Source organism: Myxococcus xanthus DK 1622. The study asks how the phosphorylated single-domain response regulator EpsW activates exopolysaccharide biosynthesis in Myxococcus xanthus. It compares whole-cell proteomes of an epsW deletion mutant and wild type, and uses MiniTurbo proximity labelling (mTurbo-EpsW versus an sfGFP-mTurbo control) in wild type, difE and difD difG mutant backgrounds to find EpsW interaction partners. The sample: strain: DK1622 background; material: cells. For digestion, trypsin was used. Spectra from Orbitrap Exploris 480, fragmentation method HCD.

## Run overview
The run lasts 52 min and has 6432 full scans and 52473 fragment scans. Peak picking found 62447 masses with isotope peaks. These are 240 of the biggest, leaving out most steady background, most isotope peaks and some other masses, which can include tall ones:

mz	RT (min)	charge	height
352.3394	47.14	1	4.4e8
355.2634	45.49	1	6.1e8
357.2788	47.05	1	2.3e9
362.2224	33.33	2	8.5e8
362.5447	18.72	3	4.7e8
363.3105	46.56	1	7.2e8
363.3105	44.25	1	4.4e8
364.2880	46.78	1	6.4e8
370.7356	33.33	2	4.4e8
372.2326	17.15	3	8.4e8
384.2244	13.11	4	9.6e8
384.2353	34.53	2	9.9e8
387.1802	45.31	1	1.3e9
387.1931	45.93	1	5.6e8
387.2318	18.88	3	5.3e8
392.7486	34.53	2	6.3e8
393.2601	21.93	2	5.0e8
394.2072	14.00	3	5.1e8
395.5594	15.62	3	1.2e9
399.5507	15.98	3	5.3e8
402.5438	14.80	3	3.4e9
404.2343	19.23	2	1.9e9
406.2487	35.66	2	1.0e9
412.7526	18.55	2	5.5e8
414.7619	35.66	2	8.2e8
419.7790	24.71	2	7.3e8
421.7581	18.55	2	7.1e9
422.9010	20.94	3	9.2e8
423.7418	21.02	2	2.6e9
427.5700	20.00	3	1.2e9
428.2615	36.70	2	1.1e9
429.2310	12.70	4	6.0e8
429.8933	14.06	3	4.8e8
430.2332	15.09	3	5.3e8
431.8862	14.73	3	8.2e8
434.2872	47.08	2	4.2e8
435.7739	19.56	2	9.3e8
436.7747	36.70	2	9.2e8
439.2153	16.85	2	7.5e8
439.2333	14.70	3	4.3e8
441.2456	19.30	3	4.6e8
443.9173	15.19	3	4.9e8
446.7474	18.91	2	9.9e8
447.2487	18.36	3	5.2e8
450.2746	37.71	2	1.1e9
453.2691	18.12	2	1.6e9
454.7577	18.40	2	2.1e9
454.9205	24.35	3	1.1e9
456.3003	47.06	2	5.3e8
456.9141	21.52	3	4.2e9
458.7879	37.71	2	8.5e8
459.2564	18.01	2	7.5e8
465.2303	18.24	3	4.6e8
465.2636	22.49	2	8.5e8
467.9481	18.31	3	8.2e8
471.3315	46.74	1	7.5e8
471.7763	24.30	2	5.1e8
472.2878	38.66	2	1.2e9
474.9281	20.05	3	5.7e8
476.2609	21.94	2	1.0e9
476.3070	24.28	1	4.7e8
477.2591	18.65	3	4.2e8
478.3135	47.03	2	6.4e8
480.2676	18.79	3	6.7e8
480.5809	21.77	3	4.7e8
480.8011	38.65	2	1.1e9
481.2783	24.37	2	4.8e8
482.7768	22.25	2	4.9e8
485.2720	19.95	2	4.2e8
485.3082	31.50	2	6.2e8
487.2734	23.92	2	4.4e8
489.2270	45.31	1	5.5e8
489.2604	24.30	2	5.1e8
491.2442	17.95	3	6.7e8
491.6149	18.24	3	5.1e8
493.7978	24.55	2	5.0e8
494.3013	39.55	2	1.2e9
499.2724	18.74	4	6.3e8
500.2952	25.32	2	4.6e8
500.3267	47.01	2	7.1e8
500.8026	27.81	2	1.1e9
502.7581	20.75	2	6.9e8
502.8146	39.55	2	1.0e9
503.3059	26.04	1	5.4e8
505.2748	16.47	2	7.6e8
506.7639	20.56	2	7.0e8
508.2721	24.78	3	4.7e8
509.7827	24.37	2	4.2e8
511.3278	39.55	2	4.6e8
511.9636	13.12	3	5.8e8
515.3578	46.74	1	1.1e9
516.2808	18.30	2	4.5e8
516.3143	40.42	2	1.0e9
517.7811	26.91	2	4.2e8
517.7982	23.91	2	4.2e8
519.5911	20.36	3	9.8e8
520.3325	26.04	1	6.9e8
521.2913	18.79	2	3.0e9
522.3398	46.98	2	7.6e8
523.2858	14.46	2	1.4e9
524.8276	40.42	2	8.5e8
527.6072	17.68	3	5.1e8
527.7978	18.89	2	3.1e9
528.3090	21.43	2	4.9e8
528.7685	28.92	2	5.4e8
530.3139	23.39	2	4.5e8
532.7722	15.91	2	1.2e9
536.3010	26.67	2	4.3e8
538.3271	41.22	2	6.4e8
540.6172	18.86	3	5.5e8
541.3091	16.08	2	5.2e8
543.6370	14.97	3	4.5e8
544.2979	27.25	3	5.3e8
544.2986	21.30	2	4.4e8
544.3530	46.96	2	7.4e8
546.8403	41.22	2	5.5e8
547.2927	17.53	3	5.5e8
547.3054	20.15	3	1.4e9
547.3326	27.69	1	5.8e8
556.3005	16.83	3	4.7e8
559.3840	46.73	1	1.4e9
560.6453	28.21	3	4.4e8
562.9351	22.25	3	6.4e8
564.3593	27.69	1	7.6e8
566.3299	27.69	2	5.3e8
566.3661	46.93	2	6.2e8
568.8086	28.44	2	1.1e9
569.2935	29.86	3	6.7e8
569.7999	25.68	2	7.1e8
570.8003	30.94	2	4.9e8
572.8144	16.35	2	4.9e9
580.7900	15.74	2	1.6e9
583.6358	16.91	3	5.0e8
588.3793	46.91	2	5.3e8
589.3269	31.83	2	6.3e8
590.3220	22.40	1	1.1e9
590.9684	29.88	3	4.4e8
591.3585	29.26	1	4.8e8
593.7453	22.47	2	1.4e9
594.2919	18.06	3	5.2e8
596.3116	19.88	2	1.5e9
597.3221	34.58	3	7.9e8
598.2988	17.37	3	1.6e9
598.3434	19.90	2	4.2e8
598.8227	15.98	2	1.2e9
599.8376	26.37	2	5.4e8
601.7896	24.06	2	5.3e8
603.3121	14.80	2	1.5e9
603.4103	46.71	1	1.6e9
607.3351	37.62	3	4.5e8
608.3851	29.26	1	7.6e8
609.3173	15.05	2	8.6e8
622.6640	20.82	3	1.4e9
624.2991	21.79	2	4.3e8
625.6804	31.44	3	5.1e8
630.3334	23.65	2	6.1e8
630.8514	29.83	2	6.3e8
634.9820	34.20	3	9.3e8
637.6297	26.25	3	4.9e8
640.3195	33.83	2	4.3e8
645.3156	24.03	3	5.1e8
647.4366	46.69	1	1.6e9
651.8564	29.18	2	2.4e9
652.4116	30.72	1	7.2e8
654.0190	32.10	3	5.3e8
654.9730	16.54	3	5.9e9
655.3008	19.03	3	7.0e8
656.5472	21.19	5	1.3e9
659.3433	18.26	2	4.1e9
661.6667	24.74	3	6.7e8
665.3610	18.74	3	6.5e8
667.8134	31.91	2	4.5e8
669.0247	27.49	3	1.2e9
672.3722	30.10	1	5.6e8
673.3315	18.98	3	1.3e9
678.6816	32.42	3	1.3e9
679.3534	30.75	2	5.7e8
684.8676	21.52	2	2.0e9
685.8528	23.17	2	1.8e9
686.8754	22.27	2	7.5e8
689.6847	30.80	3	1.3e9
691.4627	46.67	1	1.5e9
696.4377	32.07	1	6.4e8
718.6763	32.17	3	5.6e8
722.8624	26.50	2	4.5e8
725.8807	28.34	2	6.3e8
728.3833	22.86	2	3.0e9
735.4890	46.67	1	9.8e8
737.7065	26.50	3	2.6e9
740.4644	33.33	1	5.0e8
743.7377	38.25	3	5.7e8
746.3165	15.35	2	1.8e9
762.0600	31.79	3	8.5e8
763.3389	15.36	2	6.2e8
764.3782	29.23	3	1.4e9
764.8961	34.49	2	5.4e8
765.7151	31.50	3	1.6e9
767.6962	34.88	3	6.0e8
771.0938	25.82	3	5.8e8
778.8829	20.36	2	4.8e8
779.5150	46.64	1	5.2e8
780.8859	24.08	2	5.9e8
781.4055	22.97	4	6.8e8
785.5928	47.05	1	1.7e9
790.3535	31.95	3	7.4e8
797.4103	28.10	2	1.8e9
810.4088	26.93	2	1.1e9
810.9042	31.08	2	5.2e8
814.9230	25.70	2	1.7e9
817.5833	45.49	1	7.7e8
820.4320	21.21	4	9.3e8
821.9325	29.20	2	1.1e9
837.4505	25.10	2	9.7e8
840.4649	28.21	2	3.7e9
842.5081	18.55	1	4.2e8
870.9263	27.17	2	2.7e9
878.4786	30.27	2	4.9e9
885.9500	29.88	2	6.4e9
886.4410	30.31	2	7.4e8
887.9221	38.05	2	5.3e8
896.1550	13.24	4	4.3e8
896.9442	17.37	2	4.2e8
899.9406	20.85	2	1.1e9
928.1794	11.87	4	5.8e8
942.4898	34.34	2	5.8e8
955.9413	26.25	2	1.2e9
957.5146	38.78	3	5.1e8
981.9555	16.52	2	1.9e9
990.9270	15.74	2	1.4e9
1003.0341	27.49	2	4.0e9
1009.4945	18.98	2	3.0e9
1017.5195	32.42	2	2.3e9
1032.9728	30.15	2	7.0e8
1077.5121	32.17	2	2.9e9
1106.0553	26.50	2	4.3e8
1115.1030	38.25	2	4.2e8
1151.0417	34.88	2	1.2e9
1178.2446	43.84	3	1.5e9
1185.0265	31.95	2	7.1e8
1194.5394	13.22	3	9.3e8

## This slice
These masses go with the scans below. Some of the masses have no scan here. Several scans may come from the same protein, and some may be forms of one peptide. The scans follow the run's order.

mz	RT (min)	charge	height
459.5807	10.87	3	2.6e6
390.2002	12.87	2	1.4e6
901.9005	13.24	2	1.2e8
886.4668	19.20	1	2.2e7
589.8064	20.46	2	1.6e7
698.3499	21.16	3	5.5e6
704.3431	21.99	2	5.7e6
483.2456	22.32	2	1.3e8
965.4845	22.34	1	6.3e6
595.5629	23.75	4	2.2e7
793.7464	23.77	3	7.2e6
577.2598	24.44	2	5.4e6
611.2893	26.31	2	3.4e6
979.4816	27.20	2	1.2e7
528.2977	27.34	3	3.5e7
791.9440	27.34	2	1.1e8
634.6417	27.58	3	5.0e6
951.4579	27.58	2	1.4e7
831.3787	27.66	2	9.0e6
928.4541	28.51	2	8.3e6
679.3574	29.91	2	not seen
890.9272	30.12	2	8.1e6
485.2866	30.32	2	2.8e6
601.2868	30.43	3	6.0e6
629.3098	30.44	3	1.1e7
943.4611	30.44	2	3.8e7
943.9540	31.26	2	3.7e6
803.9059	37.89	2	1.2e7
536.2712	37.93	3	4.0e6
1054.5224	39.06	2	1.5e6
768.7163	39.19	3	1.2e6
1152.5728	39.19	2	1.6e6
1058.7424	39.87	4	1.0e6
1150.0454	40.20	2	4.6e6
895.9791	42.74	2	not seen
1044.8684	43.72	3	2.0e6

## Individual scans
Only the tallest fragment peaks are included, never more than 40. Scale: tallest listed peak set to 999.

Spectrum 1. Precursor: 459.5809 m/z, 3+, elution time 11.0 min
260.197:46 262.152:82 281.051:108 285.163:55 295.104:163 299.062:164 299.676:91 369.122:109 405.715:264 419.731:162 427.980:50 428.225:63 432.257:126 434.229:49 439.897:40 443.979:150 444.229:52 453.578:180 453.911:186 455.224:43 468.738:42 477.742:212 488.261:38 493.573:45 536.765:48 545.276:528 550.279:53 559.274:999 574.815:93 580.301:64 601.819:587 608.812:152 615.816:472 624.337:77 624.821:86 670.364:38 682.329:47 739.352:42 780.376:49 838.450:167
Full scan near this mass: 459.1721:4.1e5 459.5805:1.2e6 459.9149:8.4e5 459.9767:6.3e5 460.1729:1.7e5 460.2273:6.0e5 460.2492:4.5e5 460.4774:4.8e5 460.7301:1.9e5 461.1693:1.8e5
Suggested sequence: REVGRPDGSYIK [very strong]
Fragment assignments: y2 260.197 | b5^2 299.676 | b7^2 405.715 | b8^2 434.229 | parent-18^3 453.578 | parent-17^3 453.911 | b9-18^2 468.738 | b9^2 477.742 | b10^2 559.274 | y11-18^2 601.819 | b11^2 615.816

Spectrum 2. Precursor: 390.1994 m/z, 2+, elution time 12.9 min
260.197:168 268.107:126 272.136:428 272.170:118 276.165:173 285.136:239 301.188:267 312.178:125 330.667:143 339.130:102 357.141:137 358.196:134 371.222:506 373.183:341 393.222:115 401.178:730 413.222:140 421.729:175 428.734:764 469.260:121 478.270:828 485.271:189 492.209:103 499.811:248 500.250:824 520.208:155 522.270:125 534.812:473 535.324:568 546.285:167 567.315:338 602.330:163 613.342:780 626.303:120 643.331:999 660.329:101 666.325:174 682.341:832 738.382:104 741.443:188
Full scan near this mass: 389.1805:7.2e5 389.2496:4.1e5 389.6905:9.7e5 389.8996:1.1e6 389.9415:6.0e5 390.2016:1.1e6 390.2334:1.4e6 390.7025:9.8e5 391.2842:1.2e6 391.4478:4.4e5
Suggested sequence: PDGSYIK [moderate]
Fragment assignments: y2 260.197 | b4-18 339.130 | b4 357.141 | a5 492.209 | b5 520.208 | y5 567.315 | y6 682.341

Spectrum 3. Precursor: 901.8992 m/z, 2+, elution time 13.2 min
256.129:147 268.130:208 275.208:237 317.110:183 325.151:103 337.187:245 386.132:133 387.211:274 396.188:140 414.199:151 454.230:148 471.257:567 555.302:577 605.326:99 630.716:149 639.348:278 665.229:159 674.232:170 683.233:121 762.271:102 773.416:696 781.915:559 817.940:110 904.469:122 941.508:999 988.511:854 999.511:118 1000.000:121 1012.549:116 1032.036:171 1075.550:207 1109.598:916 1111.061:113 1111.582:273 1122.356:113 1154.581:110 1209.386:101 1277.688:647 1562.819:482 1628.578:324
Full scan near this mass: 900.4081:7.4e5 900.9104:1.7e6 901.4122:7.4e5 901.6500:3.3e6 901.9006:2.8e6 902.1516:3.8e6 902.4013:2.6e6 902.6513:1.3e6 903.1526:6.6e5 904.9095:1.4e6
Suggested sequence: unassigned

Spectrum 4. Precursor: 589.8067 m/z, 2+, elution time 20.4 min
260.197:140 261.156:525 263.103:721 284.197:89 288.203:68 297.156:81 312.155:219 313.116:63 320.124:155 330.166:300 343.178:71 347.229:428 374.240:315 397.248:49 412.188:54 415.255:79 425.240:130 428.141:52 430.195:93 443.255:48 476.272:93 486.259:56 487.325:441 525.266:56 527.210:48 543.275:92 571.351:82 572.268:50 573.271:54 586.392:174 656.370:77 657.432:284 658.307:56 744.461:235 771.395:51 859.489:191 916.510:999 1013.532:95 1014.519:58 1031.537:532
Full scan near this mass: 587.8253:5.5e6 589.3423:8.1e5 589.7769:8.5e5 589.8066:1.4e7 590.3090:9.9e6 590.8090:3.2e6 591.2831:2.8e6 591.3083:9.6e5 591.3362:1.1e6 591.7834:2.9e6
Suggested sequence: FDGN(deam)SAVLINK [very strong]
Fragment assignments: y2 261.156 | b2 263.103 | internal AVL 284.197 | b3 320.124 | y3 374.240 | y4 487.325 | y5 586.392 | y6 657.432 | y7 744.461 | y8 859.489 | y9 916.510 | y10-18 1013.532 | y10-17 1014.519 | y10 1031.537

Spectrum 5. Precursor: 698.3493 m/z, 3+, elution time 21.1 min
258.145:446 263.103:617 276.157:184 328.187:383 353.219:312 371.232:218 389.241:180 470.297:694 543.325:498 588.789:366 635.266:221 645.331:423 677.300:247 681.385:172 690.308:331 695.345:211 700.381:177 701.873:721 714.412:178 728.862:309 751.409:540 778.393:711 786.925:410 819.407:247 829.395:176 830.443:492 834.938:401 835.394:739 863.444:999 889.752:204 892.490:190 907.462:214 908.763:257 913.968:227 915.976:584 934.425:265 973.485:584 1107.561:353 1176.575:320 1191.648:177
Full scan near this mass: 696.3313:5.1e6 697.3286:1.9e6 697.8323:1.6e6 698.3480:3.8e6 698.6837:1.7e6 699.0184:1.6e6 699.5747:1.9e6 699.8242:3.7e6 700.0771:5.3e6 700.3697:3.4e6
Suggested sequence: FDGNSAVLINKDM(ox)EPIGTR [very strong]
Fragment assignments: internal SAV 258.145 | b2 263.103 | internal SAVL 371.232 | y5 543.325 | y10^2 588.789 | y11^2 645.331 | y12^2 701.873 | y13^2 751.409 | y14^2 786.925 | y7 819.407 | y15^2 830.443 | y17-17^2 907.462 | y17^2 915.976 | y8 934.425 | y18^2 973.485 | y10 1176.575

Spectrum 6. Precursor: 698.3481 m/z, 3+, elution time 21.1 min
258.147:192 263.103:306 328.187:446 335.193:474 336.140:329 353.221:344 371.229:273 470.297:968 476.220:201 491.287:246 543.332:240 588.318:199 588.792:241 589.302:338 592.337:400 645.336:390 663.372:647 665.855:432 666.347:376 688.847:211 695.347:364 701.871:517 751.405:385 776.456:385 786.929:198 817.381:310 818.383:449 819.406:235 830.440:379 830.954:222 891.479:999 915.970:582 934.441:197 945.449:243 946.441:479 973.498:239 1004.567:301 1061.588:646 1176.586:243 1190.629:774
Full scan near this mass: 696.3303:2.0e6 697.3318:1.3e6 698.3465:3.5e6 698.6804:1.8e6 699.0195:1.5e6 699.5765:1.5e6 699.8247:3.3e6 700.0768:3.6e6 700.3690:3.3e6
Same precursor as scan 5 and at about the same time. Recurring here: that scan's y10^2, y11^2, y12^2, y13^2, y14^2, y15^2, y17^2 and y18^2.
Suggested sequence: FDGNSAVLINKDM(ox)EPIGTR [very strong]
Fragment assignments: internal SAV 258.147 | b2 263.103 | internal SAVL 371.229 | y5 543.332 | y10^2 588.792 | y11^2 645.336 | y12^2 701.871 | y13^2 751.405 | y14^2 786.929 | y7 819.406 | y15^2 830.440 | y17^2 915.970 | y8 934.441 | y18^2 973.498 | y10 1176.586

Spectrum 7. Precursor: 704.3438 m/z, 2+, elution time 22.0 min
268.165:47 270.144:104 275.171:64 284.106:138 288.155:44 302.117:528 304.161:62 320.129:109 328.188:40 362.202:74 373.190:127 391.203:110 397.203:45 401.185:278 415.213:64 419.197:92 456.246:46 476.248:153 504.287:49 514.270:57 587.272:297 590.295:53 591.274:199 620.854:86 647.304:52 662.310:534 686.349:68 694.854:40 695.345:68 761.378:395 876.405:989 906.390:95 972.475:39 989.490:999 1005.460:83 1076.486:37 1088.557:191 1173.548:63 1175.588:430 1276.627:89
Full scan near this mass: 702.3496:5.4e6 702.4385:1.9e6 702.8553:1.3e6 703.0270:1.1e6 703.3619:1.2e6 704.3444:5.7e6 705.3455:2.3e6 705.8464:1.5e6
Suggested sequence: MTSVLDVADNSGAK [very strong]
Fragment assignments: internal TSV-18 270.144 | y3 275.171 | internal TSV 288.155 | b3-18 302.117 | b3 320.129 | internal VLD 328.188 | y4 362.202 | a4 391.203 | b4-18 401.185 | b4 419.197 | y5 476.248 | b5-18 514.270 | y6 591.274 | b6 647.304 | y7 662.310 | parent-18^2 695.345 | y8 761.378 | y9 876.405 | y10-17 972.475 | y10 989.490 | y11 1088.557 | y12 1175.588 | y13 1276.627

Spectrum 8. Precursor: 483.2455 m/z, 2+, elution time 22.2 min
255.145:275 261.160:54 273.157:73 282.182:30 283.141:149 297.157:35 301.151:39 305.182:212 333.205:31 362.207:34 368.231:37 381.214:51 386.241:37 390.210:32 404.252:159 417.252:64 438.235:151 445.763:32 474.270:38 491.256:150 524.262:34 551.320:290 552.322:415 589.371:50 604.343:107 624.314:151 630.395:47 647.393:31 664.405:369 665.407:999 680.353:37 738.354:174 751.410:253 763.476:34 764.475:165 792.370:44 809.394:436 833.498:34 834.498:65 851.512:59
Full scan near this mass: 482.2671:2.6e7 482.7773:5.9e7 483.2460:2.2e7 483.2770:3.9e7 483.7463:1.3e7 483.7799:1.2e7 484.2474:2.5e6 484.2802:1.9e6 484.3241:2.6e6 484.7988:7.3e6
Suggested sequence: GVANWGFSK [very strong]
Fragment assignments: y3 381.214 | y4 438.235 | y5 624.314 | y6 738.354 | y7-17 792.370 | y7 809.394
Looks chimeric with: GGSVLFVGTK (2+, m/z 482.78): b4 301.151 | y3 305.182 | y4 404.252 | y5 551.320 | y6 664.405 | y7 763.476

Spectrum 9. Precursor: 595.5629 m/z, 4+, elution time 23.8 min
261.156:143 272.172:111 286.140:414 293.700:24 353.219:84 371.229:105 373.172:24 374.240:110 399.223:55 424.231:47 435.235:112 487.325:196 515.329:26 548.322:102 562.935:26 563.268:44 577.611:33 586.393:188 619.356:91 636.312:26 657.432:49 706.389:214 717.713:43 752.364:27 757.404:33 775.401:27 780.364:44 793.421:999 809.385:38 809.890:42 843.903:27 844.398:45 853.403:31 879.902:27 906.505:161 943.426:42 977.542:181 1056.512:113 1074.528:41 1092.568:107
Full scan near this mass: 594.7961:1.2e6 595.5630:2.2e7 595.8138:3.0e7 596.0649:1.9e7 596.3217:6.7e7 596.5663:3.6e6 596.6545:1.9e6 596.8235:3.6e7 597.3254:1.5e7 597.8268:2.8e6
Against scan 4, the neutral mass is about 1200.62 Da heavier. The peaks in common include scan 4's y2, y3, y4, y5 and y6.
Suggested sequence: EVGRPDGSYIKFDGNSAVLINK [strong]
Fragment assignments: y2 261.156 | b3 286.140 | y5^2 293.700 | internal SAVL 371.229 | y3 374.240 | b4-18 424.231 | y4 487.325 | y5 586.393 | b6-18 636.312 | y6 657.432 | y20^3 717.713 | b14-18^2 752.364 | b8-18 780.364 | b15-18^2 809.385 | b15-18^2 M+1 809.890 | b16-17^2 853.403 | b9-18 943.426 | b10-18 1056.512 | b10 1074.528
Looks chimeric with: VDAISSALYPR (2+, m/z 596.32): y2 272.172 | b4 399.223 | y3 435.235 | y4 548.322 | y5 619.356 | y6 706.389 | y7 793.421 | y8 906.505 | y9 977.542 | y10 1092.568

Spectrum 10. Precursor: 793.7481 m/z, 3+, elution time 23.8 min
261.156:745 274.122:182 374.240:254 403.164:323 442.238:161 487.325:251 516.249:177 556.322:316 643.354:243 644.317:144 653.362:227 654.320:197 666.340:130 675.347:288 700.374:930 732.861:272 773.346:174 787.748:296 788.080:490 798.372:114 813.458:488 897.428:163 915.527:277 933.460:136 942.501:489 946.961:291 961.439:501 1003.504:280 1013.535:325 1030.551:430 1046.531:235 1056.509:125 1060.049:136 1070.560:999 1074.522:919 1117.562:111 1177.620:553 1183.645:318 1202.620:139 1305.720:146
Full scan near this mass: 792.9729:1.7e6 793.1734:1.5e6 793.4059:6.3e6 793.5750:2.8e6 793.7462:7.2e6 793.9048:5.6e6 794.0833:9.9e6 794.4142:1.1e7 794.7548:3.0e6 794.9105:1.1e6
The same neutral mass as scan 9, at another charge and at about the same time. The peaks in common include that scan's b10, y2, y3 and y4.
Suggested sequence: EVGRPDGSYIKFDGNSAVLINK [very strong]
Fragment assignments: y2 261.156 | y3 374.240 | b4 442.238 | y4 487.325 | y12^2 653.362 | b6 654.320 | b12-18^2 666.340 | b12^2 675.347 | b13^2 732.861 | parent-18^3 787.748 | parent-17^3 788.080 | b8 798.372 | b17^2 897.428 | y9 915.527 | b18^2 946.961 | b9 961.439 | b19^2 1003.504 | y10-17 1013.535 | y10 1030.551 | a10 1046.531 | b10-18 1056.509 | b20^2 1060.049 | b10 1074.522 | y11 1177.620 | b11 1202.620 | y12 1305.720
Looks chimeric with: MAAELGAELGSPAAAAR (2+, m/z 793.41): b3 274.122 | b4 403.164 | b5 516.249 | y6 556.322 | y7 643.354 | y8 700.374 | b8 773.346 | y9 813.458 | y10 942.501 | y12 1070.560 | y13 1183.645

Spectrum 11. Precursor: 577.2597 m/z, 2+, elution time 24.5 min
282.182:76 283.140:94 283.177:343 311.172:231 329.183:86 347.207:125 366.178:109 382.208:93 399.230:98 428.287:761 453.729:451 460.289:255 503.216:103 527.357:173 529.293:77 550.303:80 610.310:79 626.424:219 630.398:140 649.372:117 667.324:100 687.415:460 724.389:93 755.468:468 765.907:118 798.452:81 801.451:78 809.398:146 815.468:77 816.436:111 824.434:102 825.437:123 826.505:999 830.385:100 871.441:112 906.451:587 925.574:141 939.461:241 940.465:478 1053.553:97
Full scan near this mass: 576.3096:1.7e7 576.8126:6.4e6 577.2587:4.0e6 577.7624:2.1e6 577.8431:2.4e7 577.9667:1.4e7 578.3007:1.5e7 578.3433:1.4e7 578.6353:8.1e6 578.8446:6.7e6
Suggested sequence: C(cam)SPC(cam)VDFLR [very strong]
Fragment assignments: y7^2 453.729 | y4 550.303 | y5 649.372 | y6 809.398 | y7 906.451

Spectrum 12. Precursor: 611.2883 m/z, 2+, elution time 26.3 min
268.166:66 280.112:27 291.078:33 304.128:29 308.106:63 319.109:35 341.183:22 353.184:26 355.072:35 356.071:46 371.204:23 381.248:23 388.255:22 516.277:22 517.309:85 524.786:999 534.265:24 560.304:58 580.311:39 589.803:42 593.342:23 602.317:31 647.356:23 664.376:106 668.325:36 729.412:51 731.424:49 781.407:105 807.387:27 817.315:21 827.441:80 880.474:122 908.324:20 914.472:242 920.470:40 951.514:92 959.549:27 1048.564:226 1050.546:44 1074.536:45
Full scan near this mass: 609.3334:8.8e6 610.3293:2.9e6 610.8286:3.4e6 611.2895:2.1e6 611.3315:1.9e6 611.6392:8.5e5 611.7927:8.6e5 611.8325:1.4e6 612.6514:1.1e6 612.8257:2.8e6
Suggested sequence: FC(cam)SYFGATLR [strong]
Fragment assignments: a2 280.112 | b2 308.106 | y5 517.309 | y6-17 647.356 | y6 664.376 | y7 827.441 | y8 914.472

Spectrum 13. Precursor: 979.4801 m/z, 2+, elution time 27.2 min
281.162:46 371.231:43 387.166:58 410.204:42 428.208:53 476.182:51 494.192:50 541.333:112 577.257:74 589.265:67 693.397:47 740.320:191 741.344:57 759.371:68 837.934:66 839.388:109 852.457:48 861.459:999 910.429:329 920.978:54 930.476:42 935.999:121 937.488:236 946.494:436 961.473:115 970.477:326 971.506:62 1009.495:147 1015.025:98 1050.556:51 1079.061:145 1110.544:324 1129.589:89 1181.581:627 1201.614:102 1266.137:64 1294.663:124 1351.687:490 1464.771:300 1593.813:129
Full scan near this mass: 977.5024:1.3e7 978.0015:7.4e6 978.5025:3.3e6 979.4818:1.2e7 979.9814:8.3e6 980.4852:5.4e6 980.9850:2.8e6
Suggested sequence: none found

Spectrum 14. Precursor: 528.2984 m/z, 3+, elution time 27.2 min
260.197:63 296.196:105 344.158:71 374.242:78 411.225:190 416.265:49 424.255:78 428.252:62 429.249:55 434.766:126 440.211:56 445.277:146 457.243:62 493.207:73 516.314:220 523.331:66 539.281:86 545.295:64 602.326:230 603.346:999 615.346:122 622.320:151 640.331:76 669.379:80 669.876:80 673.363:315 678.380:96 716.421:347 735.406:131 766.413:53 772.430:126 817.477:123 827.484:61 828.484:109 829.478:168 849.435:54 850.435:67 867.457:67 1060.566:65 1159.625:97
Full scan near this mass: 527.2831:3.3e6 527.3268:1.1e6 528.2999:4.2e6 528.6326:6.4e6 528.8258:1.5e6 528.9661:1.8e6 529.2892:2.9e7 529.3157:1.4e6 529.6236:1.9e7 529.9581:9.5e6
Suggested sequence: LNPVVDQTLSAANLK [very strong]
Fragment assignments: y2 260.197 | internal PVV 296.196 | internal SAAN 344.158 | y3 374.242 | internal PVVD 411.225 | b4 424.255 | y4-17 428.252 | y4 445.277 | y5 516.314 | internal PVVDQ 539.281 | y6 603.346 | internal PVVDQT 640.331 | y13-18^2 669.379 | y13-18^2 M+1 669.876 | y13^2 678.380 | y14^2 735.406 | b7 766.413 | y8 817.477 | b8-17 850.435 | b8 867.457 | y10 1060.566 | y11 1159.625

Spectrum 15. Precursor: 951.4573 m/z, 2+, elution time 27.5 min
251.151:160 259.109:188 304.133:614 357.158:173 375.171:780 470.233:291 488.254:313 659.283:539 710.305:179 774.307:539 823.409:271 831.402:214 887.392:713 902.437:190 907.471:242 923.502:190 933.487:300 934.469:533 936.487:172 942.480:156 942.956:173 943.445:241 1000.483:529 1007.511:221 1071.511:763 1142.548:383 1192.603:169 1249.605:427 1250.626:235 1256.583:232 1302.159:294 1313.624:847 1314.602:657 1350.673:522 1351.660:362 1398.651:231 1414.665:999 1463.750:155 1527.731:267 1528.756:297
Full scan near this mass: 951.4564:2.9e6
Suggested sequence: TAMALTGNAALLDSSYM(ox)R [very strong]
Fragment assignments: b3 304.133 | b4-18 357.158 | b4 375.171 | b5 488.254 | y5 659.283 | y6-64 710.305 | y6 774.307 | b9 831.402 | y7 887.392 | b10 902.437 | parent-17^2 942.956 | y8 1000.483 | y9-64 1007.511 | y9 1071.511 | y10 1142.548 | y11-64 1192.603 | y11 1256.583 | y12 1313.624 | y13 1414.665 | y14-64 1463.750 | y14 1527.731

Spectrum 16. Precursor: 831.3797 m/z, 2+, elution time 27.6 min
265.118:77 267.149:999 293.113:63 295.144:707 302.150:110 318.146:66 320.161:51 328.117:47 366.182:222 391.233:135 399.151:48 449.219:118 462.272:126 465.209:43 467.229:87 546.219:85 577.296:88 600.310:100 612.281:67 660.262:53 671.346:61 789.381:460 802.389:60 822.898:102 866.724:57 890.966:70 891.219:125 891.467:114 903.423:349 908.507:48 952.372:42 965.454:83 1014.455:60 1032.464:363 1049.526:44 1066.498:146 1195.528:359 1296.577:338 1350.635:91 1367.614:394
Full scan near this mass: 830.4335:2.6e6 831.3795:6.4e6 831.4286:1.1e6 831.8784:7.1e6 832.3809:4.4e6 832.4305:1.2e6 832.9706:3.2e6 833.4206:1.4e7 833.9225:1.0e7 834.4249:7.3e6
Suggested sequence: FFATYENPDDAFPK [very strong]
Fragment assignments: internal TY 265.118 | a2 267.149 | internal YE 293.113 | b2 295.144 | internal FAT-18 302.150 | internal FAT 320.161 | internal PDD 328.117 | b3 366.182 | y3 391.233 | internal PDDA 399.151 | b4-18 449.219 | y4 462.272 | b4 467.229 | internal PDDAF 546.219 | y5 577.296 | b5-18 612.281 | y7 789.381 | y8 903.423 | y9-18 1014.455 | y9 1032.464 | y10 1195.528 | y11 1296.577 | y12 1367.614

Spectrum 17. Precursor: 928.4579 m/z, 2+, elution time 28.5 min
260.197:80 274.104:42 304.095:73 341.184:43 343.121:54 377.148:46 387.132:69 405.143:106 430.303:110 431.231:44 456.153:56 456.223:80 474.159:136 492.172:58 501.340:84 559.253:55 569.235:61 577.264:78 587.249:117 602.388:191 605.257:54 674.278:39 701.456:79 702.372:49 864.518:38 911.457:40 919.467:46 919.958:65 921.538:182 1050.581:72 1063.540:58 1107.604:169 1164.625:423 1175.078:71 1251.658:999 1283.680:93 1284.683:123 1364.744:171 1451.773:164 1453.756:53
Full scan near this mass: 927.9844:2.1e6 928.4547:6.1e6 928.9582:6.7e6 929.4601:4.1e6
Suggested sequence: MDGTSISGGEGYVTAGLLK [very strong]
Fragment assignments: y2 260.197 | internal DGT 274.104 | b3 304.095 | a4 377.148 | b4-18 387.132 | b4 405.143 | y4 430.303 | b5 492.172 | y5 501.340 | a6 577.264 | b6-18 587.249 | y6 602.388 | b6 605.257 | b7-18 674.278 | y7 701.456 | y8 864.518 | y9 921.538 | y10 1050.581 | y11 1107.604 | y12 1164.625 | y13 1251.658 | y14 1364.744 | y15 1451.773

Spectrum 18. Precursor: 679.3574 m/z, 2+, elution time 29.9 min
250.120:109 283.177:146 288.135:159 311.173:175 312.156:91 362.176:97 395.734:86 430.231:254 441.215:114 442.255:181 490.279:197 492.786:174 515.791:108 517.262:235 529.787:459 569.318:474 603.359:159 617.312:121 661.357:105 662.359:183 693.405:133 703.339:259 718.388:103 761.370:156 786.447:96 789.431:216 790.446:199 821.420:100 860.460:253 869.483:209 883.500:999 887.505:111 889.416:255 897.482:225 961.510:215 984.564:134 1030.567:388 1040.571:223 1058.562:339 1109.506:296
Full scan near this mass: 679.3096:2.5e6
Suggested sequence: EGLPTAADIPFAR [very strong]
Fragment assignments: y4 490.279 | y10^2 529.787 | y5 603.359 | y6 718.388 | y7 789.431 | y8 860.460 | y9 961.510 | y10-18 1040.571 | y10 1058.562
Looks chimeric with: FTGYWWSPDAK (2+, m/z 679.32): y4 430.231 | y5 517.262 | y6 703.339 | y7 889.416 | y9 1109.506

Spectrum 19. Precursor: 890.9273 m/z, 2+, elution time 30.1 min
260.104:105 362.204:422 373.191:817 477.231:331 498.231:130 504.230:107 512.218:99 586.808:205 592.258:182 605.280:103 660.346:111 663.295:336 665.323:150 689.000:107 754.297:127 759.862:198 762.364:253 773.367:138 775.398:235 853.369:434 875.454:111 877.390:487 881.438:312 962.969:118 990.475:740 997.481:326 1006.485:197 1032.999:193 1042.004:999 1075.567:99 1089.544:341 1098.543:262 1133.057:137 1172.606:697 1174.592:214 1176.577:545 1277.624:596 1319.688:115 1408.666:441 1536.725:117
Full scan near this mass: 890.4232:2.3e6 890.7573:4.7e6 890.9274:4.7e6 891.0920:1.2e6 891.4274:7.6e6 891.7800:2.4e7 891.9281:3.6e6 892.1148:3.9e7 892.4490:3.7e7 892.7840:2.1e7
Suggested sequence: MIQMTSVLDVADN(deam)SGAK [very strong]
Fragment assignments: internal QM 260.104 | y4 362.204 | b3 373.191 | y5 477.231 | b4 504.230 | y6 592.258 | b5 605.280 | y7 663.295 | y15-18^2 759.862 | y8 762.364 | b7-18 773.367 | y9 877.390 | y10 990.475 | y11 1089.544 | y12 1176.577 | y13 1277.624 | y14 1408.666 | y15 1536.725

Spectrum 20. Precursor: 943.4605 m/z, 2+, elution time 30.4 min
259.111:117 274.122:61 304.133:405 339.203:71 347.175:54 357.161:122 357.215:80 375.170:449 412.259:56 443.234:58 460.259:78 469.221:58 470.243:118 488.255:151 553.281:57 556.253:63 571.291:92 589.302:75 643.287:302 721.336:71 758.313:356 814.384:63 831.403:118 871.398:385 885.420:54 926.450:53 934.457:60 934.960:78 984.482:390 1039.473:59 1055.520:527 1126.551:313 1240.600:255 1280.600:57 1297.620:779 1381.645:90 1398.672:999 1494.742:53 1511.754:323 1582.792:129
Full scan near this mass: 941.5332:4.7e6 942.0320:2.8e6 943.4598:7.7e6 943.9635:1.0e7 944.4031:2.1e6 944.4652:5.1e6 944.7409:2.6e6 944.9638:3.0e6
Relative to scan 15, the neutral mass is about 15.99 Da lighter. Recurring here: scan 15's b3, b4, b5 and b9. Shifted by that mass: scan 15's y5 to 643.287, y6 to 758.313, y7 to 871.398, y8 to 984.482, y9 to 1055.520.
Suggested sequence: TAMALTGNAALLDSSYMR [very strong]
Fragment assignments: internal AMA 274.122 | b3 304.133 | a4 347.175 | b4-18 357.161 | b4 375.170 | a5 460.259 | y3 469.221 | b5-18 470.243 | b5 488.255 | y4 556.253 | b6-18 571.291 | b6 589.302 | y5 643.287 | y6 758.313 | b9-17 814.384 | b9 831.403 | y7 871.398 | b10-17 885.420 | parent-18^2 934.457 | parent-18^2 M+1 934.960 | y8 984.482 | y9 1055.520 | y10 1126.551 | y11 1240.600 | y12-17 1280.600 | y12 1297.620 | y13-17 1381.645 | y13 1398.672 | y14 1511.754 | y15 1582.792

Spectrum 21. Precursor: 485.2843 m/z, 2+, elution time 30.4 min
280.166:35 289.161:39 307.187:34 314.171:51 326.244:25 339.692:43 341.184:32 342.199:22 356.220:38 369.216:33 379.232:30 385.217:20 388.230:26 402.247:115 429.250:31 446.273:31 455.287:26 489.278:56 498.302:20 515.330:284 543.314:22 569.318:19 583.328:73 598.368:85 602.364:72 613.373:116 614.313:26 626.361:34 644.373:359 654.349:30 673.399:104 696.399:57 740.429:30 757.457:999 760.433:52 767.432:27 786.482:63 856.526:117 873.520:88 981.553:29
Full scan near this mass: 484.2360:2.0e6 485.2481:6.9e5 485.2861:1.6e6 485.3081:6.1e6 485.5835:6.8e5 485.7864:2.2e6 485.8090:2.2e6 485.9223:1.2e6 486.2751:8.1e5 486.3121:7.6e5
Suggested sequence: not identified
Part of the spectrum fits: LVLELLNR (2+, m/z 485.31): y2 289.161 | b3 326.244 | y3 402.247 | b4 455.287 | y4 515.330 | y5 644.373 | y6 757.457 | y7 856.526

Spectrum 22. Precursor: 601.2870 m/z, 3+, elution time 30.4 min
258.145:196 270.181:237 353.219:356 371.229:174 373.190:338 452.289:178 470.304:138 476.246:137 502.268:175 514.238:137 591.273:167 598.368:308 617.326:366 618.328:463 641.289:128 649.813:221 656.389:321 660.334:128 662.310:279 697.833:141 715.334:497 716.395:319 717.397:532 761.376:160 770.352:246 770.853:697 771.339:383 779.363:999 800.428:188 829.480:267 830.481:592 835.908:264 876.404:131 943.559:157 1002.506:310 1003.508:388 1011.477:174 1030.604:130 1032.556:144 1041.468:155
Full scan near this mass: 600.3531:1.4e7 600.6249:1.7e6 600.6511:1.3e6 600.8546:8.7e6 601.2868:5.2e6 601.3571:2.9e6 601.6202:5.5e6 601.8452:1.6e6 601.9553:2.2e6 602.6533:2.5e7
Compared with scan 7, the neutral mass is about 394.17 Da heavier. The peaks in common include scan 7's y5, y6, y7 and y8. Shifted by that mass: that scan's b6 to 1041.468 (b9 here).
Suggested sequence: MIQMTSVLDVADNSGAK with a sodium ion in place of a proton (+21.982 Da) (unlocalised) [strong]
Fragment assignments: y3-17 258.145 | b3 373.190 | y5 476.246 | y6 591.273 | y13^2 649.813 | y7 662.310 | y14^2 715.334 | y8 761.376 | y15-18^2 770.352 | y15-17^2 770.853 | y15^2 779.363 | y16^2 835.908 | y10 1011.477 | b9 1041.468

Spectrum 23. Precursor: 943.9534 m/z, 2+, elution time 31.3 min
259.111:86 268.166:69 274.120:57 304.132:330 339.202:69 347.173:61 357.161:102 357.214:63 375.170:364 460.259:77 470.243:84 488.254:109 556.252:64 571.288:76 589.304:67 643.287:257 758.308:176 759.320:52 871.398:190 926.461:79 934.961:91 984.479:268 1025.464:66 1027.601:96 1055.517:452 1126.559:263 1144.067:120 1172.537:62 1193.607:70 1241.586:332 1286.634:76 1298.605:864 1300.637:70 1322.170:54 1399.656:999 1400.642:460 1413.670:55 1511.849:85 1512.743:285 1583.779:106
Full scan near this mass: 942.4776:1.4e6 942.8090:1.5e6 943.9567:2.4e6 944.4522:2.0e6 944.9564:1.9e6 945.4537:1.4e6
Against scan 20, the neutral mass is about 0.99 Da heavier. The peaks in common include scan 20's b6, y4, y5, y6, y7, y8, y9 and y10. Shifted by that mass: scan 20's y11 to 1241.586, y12 to 1298.605, y13 to 1399.656, y14 to 1512.743, y15 to 1583.779.
Suggested sequence: TAMALTGN(deam)AALLDSSYMR [very strong]
Fragment assignments: internal AMA 274.120 | b3 304.132 | a4 347.173 | b4-18 357.161 | b4 375.170 | a5 460.259 | b5-18 470.243 | b5 488.254 | y4 556.252 | b6-18 571.288 | b6 589.304 | y5 643.287 | y6 758.308 | y7 871.398 | parent-18^2 934.961 | y8 984.479 | y9 1055.517 | y10 1126.559 | y11 1241.586 | y12 1298.605 | y13 1399.656 | y14 1512.743 | y15 1583.779

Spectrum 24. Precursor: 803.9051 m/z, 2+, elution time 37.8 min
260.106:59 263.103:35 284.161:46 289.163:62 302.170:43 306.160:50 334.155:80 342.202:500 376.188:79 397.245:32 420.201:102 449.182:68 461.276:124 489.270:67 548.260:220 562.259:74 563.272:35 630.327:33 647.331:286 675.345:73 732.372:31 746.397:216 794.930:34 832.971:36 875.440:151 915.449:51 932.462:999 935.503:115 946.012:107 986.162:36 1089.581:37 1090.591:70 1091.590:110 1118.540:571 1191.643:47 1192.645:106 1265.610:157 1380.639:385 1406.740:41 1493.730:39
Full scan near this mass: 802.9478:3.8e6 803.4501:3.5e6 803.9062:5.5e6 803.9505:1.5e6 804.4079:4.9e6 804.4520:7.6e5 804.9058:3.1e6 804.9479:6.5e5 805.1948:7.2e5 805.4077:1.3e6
Suggested sequence: ILDFWGEVVQMNR [very strong]
Fragment assignments: internal QM 260.106 | internal DF 263.103 | y2 289.163 | internal FW-28 306.160 | internal FW 334.155 | b3 342.202 | internal LDF 376.188 | y3 420.201 | internal DFW 449.182 | a4 461.276 | b4 489.270 | y4 548.260 | y5 647.331 | b5 675.345 | b6 732.372 | y6 746.397 | y7 875.440 | y8 932.462 | y9 1118.540 | y10 1265.610 | y11 1380.639 | y12 1493.730

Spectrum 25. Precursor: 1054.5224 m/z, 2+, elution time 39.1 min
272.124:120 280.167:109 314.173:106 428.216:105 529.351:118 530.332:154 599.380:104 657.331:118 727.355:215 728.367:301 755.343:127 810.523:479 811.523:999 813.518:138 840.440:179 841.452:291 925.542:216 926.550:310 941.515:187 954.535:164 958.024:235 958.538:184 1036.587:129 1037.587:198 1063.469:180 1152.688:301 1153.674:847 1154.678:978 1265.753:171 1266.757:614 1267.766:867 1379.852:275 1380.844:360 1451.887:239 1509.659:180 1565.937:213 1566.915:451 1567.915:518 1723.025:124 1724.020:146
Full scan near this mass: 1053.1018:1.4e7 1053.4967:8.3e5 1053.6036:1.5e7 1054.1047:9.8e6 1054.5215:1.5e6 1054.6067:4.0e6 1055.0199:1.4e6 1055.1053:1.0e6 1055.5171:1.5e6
Suggested sequence: EQGSGYVDGGIFANNPSLVAL [weak]
Fragment assignments: y6 599.380 | b11 1063.469 | b15 1509.659

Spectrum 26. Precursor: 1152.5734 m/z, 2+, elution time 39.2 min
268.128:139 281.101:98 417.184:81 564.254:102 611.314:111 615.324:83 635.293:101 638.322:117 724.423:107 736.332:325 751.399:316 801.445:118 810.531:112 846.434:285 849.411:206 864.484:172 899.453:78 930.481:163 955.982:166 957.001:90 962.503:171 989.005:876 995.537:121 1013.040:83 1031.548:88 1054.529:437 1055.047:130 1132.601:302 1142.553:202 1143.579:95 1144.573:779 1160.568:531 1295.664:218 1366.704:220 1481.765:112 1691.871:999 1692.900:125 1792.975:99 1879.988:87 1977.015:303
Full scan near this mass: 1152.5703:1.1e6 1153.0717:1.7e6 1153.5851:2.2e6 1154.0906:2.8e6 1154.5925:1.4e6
Suggested sequence: TEKVETLETEPPDLTNILMM [strong]
Fragment assignments: y2 281.101 | b7 801.445 | b16^2 899.453 | b8 930.481 | b17^2 955.982 | b10-18 1142.553 | parent-18^2 1143.579 | y10 1144.573 | b10 1160.568

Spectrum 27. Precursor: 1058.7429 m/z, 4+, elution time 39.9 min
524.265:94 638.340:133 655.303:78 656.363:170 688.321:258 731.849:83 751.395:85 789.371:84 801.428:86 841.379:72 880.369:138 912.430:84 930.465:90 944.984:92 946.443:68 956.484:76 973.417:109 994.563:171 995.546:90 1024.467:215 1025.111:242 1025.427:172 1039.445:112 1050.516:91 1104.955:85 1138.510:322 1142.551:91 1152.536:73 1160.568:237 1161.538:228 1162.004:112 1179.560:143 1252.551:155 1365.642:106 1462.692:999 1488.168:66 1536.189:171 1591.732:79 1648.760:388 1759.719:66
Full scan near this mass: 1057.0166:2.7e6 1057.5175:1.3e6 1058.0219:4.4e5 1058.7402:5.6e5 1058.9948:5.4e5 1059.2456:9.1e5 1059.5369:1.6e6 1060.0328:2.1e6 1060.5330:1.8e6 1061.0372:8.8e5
Suggested sequence: TEKVETLETEPPDLTNILMMSVGN(deam)GC(cam)MSSYLTPHFC(cam)K at M+1 [weak]
Fragment assignments: y8-18^2 524.265 | y5 688.321 | y6 789.371 | b7 801.428 | y15^2 880.369 | b8 930.465 | y17^2 973.417 | y27^3 1024.467 | b10-18 1142.551 | y9 1152.536 | b10 1160.568 | b27-17^2 1488.168 | y27^2 1536.189 | y28-18^2 1591.732 | y15 1759.719

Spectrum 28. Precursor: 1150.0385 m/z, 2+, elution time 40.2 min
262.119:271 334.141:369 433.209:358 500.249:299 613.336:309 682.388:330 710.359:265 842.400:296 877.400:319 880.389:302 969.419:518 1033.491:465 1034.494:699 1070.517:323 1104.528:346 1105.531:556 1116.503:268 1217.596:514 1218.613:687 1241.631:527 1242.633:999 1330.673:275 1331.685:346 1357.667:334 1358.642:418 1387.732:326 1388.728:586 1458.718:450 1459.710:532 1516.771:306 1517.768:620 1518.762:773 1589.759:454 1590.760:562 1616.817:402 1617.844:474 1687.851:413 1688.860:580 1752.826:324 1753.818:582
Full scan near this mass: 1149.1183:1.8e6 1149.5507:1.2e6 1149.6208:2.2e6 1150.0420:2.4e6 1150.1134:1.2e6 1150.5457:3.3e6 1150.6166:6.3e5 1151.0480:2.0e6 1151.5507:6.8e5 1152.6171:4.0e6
Suggested sequence: GGGQSLLNDVELFSGTSAGSFNAA [strong]
Fragment assignments: b6 500.249 | b7 613.336 | b8-17 710.359 | b9 842.400 | b11 1070.517 | y12 1116.503 | b13 1330.673 | b13 M+1 1331.685 | y14 1358.642

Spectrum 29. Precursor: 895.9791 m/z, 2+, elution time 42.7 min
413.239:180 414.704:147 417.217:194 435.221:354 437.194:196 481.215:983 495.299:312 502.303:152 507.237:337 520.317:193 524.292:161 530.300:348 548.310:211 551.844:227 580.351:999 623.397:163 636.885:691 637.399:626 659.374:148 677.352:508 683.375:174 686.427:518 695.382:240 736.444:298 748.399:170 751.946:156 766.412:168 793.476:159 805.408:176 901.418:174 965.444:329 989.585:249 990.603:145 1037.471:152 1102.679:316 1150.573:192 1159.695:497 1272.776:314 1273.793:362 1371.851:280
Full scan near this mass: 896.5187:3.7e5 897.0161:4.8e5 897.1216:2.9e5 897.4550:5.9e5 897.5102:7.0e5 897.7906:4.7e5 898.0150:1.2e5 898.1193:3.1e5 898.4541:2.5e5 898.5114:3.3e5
Suggested sequence: no peptide assigned

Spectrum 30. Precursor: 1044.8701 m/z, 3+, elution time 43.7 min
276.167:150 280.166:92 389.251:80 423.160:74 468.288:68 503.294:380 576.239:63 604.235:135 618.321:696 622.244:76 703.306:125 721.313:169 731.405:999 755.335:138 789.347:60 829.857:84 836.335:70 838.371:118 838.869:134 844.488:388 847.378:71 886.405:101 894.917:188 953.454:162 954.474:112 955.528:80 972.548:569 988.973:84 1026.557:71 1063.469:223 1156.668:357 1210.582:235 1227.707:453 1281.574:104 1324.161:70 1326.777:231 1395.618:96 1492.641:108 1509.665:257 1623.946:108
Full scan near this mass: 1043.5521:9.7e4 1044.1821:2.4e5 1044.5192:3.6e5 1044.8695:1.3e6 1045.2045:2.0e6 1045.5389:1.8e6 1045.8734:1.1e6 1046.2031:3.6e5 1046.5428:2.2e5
Suggested sequence: EQGSGYVDGGIFANNPSLVALAQIIN(deam)NITR [strong]
Fragment assignments: y2 276.167 | y3 389.251 | y4 503.294 | b6-18 604.235 | y5 618.321 | b6 622.244 | b7-18 703.306 | b7 721.313 | y6 731.405 | b8 836.335 | y7 844.488 | y8-17 955.528 | y8 972.548 | y9-17 1026.557 | b11 1063.469 | y10 1156.668 | y11 1227.707 | b13 1281.574 | y12 1326.777 | b14 1395.618 | b15-17 1492.641 | b15 1509.665 | y15 1623.946

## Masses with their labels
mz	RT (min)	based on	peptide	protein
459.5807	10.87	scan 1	REVGRPDGSYIK	rplN
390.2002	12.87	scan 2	PDGSYIK (uncertain)	rplN, if the peptide is right
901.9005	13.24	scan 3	unassigned	-
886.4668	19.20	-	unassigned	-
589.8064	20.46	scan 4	FDGN(deam)SAVLINK	rplN
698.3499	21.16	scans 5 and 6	FDGNSAVLINKDM(ox)EPIGTR	rplN
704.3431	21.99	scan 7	MTSVLDVADNSGAK	rplN
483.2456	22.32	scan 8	GVANWGFSK	Patatin-like phospholipase family protein (Q1D4F3)
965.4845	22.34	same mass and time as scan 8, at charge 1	GVANWGFSK	Patatin-like phospholipase family protein (Q1D4F3)
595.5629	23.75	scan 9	EVGRPDGSYIKFDGNSAVLINK	rplN
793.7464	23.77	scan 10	EVGRPDGSYIKFDGNSAVLINK	rplN
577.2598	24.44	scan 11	C(cam)SPC(cam)VDFLR	Conserved domain protein (Q1CYE0)
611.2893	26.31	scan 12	FC(cam)SYFGATLR	Patatin-like phospholipase family protein (Q1D4F3)
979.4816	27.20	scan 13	unassigned	-
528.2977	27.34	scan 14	LNPVVDQTLSAANLK	Patatin-like phospholipase family protein (Q1D4F3)
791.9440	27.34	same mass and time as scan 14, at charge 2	LNPVVDQTLSAANLK	Patatin-like phospholipase family protein (Q1D4F3)
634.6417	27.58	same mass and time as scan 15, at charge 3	TAMALTGNAALLDSSYM(ox)R	Patatin-like phospholipase family protein (Q1D4F3)
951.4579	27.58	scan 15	TAMALTGNAALLDSSYM(ox)R	Patatin-like phospholipase family protein (Q1D4F3)
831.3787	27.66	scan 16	FFATYENPDDAFPK	Patatin-like phospholipase family protein (Q1D4F3)
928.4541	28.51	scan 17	MDGTSISGGEGYVTAGLLK	Patatin-like phospholipase family protein (Q1D4F3)
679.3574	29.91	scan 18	EGLPTAADIPFAR	GNAT family N-acetyltransferase (Q1CZE5)
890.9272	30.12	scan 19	MIQMTSVLDVADN(deam)SGAK	rplN
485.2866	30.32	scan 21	unassigned	-
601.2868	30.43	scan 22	MIQMTSVLDVADNSGAK plus a sodium ion in place of a proton (+21.982 Da), site not determined	rplN
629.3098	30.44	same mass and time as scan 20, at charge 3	TAMALTGNAALLDSSYMR	Patatin-like phospholipase family protein (Q1D4F3)
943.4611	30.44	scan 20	TAMALTGNAALLDSSYMR	Patatin-like phospholipase family protein (Q1D4F3)
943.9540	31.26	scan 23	TAMALTGN(deam)AALLDSSYMR	Patatin-like phospholipase family protein (Q1D4F3)
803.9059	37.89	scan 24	ILDFWGEVVQMNR	Patatin-like phospholipase family protein (Q1D4F3)
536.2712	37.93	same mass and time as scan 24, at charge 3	ILDFWGEVVQMNR	Patatin-like phospholipase family protein (Q1D4F3)
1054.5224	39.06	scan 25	EQGSGYVDGGIFANNPSLVAL (uncertain)	Patatin-like phospholipase family protein (Q1D4F3), if the peptide is right
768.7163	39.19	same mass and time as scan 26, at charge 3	TEKVETLETEPPDLTNILMM	Patatin-like phospholipase family protein (Q1D4F3)
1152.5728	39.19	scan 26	TEKVETLETEPPDLTNILMM	Patatin-like phospholipase family protein (Q1D4F3)
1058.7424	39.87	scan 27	TEKVETLETEPPDLTNILMMSVGN(deam)GC(cam)MSSYLTPHFC(cam)K at M+1 (uncertain)	Patatin-like phospholipase family protein (Q1D4F3), if the peptide is right
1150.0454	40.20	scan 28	GGGQSLLNDVELFSGTSAGSFNAA	Patatin-like phospholipase family protein (Q1D4F3)
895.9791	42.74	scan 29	unassigned	-
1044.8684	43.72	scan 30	EQGSGYVDGGIFANNPSLVALAQIIN(deam)NITR	Patatin-like phospholipase family protein (Q1D4F3)

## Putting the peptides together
- Scans 1, 4, 5, 6, 7, 9, 10, 19 and 22: 6 peptides of Large ribosomal subunit protein uL14 (rplN, Q1D765). These scans cover residues 1-17 and 67-97 of its 122 residues. Scan 2 may belong here too.
- Scans 8, 12, 14, 15, 16, 17, 20, 23, 24, 26, 28 and 30: 10 peptides of Patatin-like phospholipase family protein (MXAN_4295, Q1D4F3). These scans cover residues 8-26, 36-86, 94-111, 114-123, 190-219, 223-242, 260-268 and 306-320 of its 359 residues. Scans 25 and 27 may belong here too.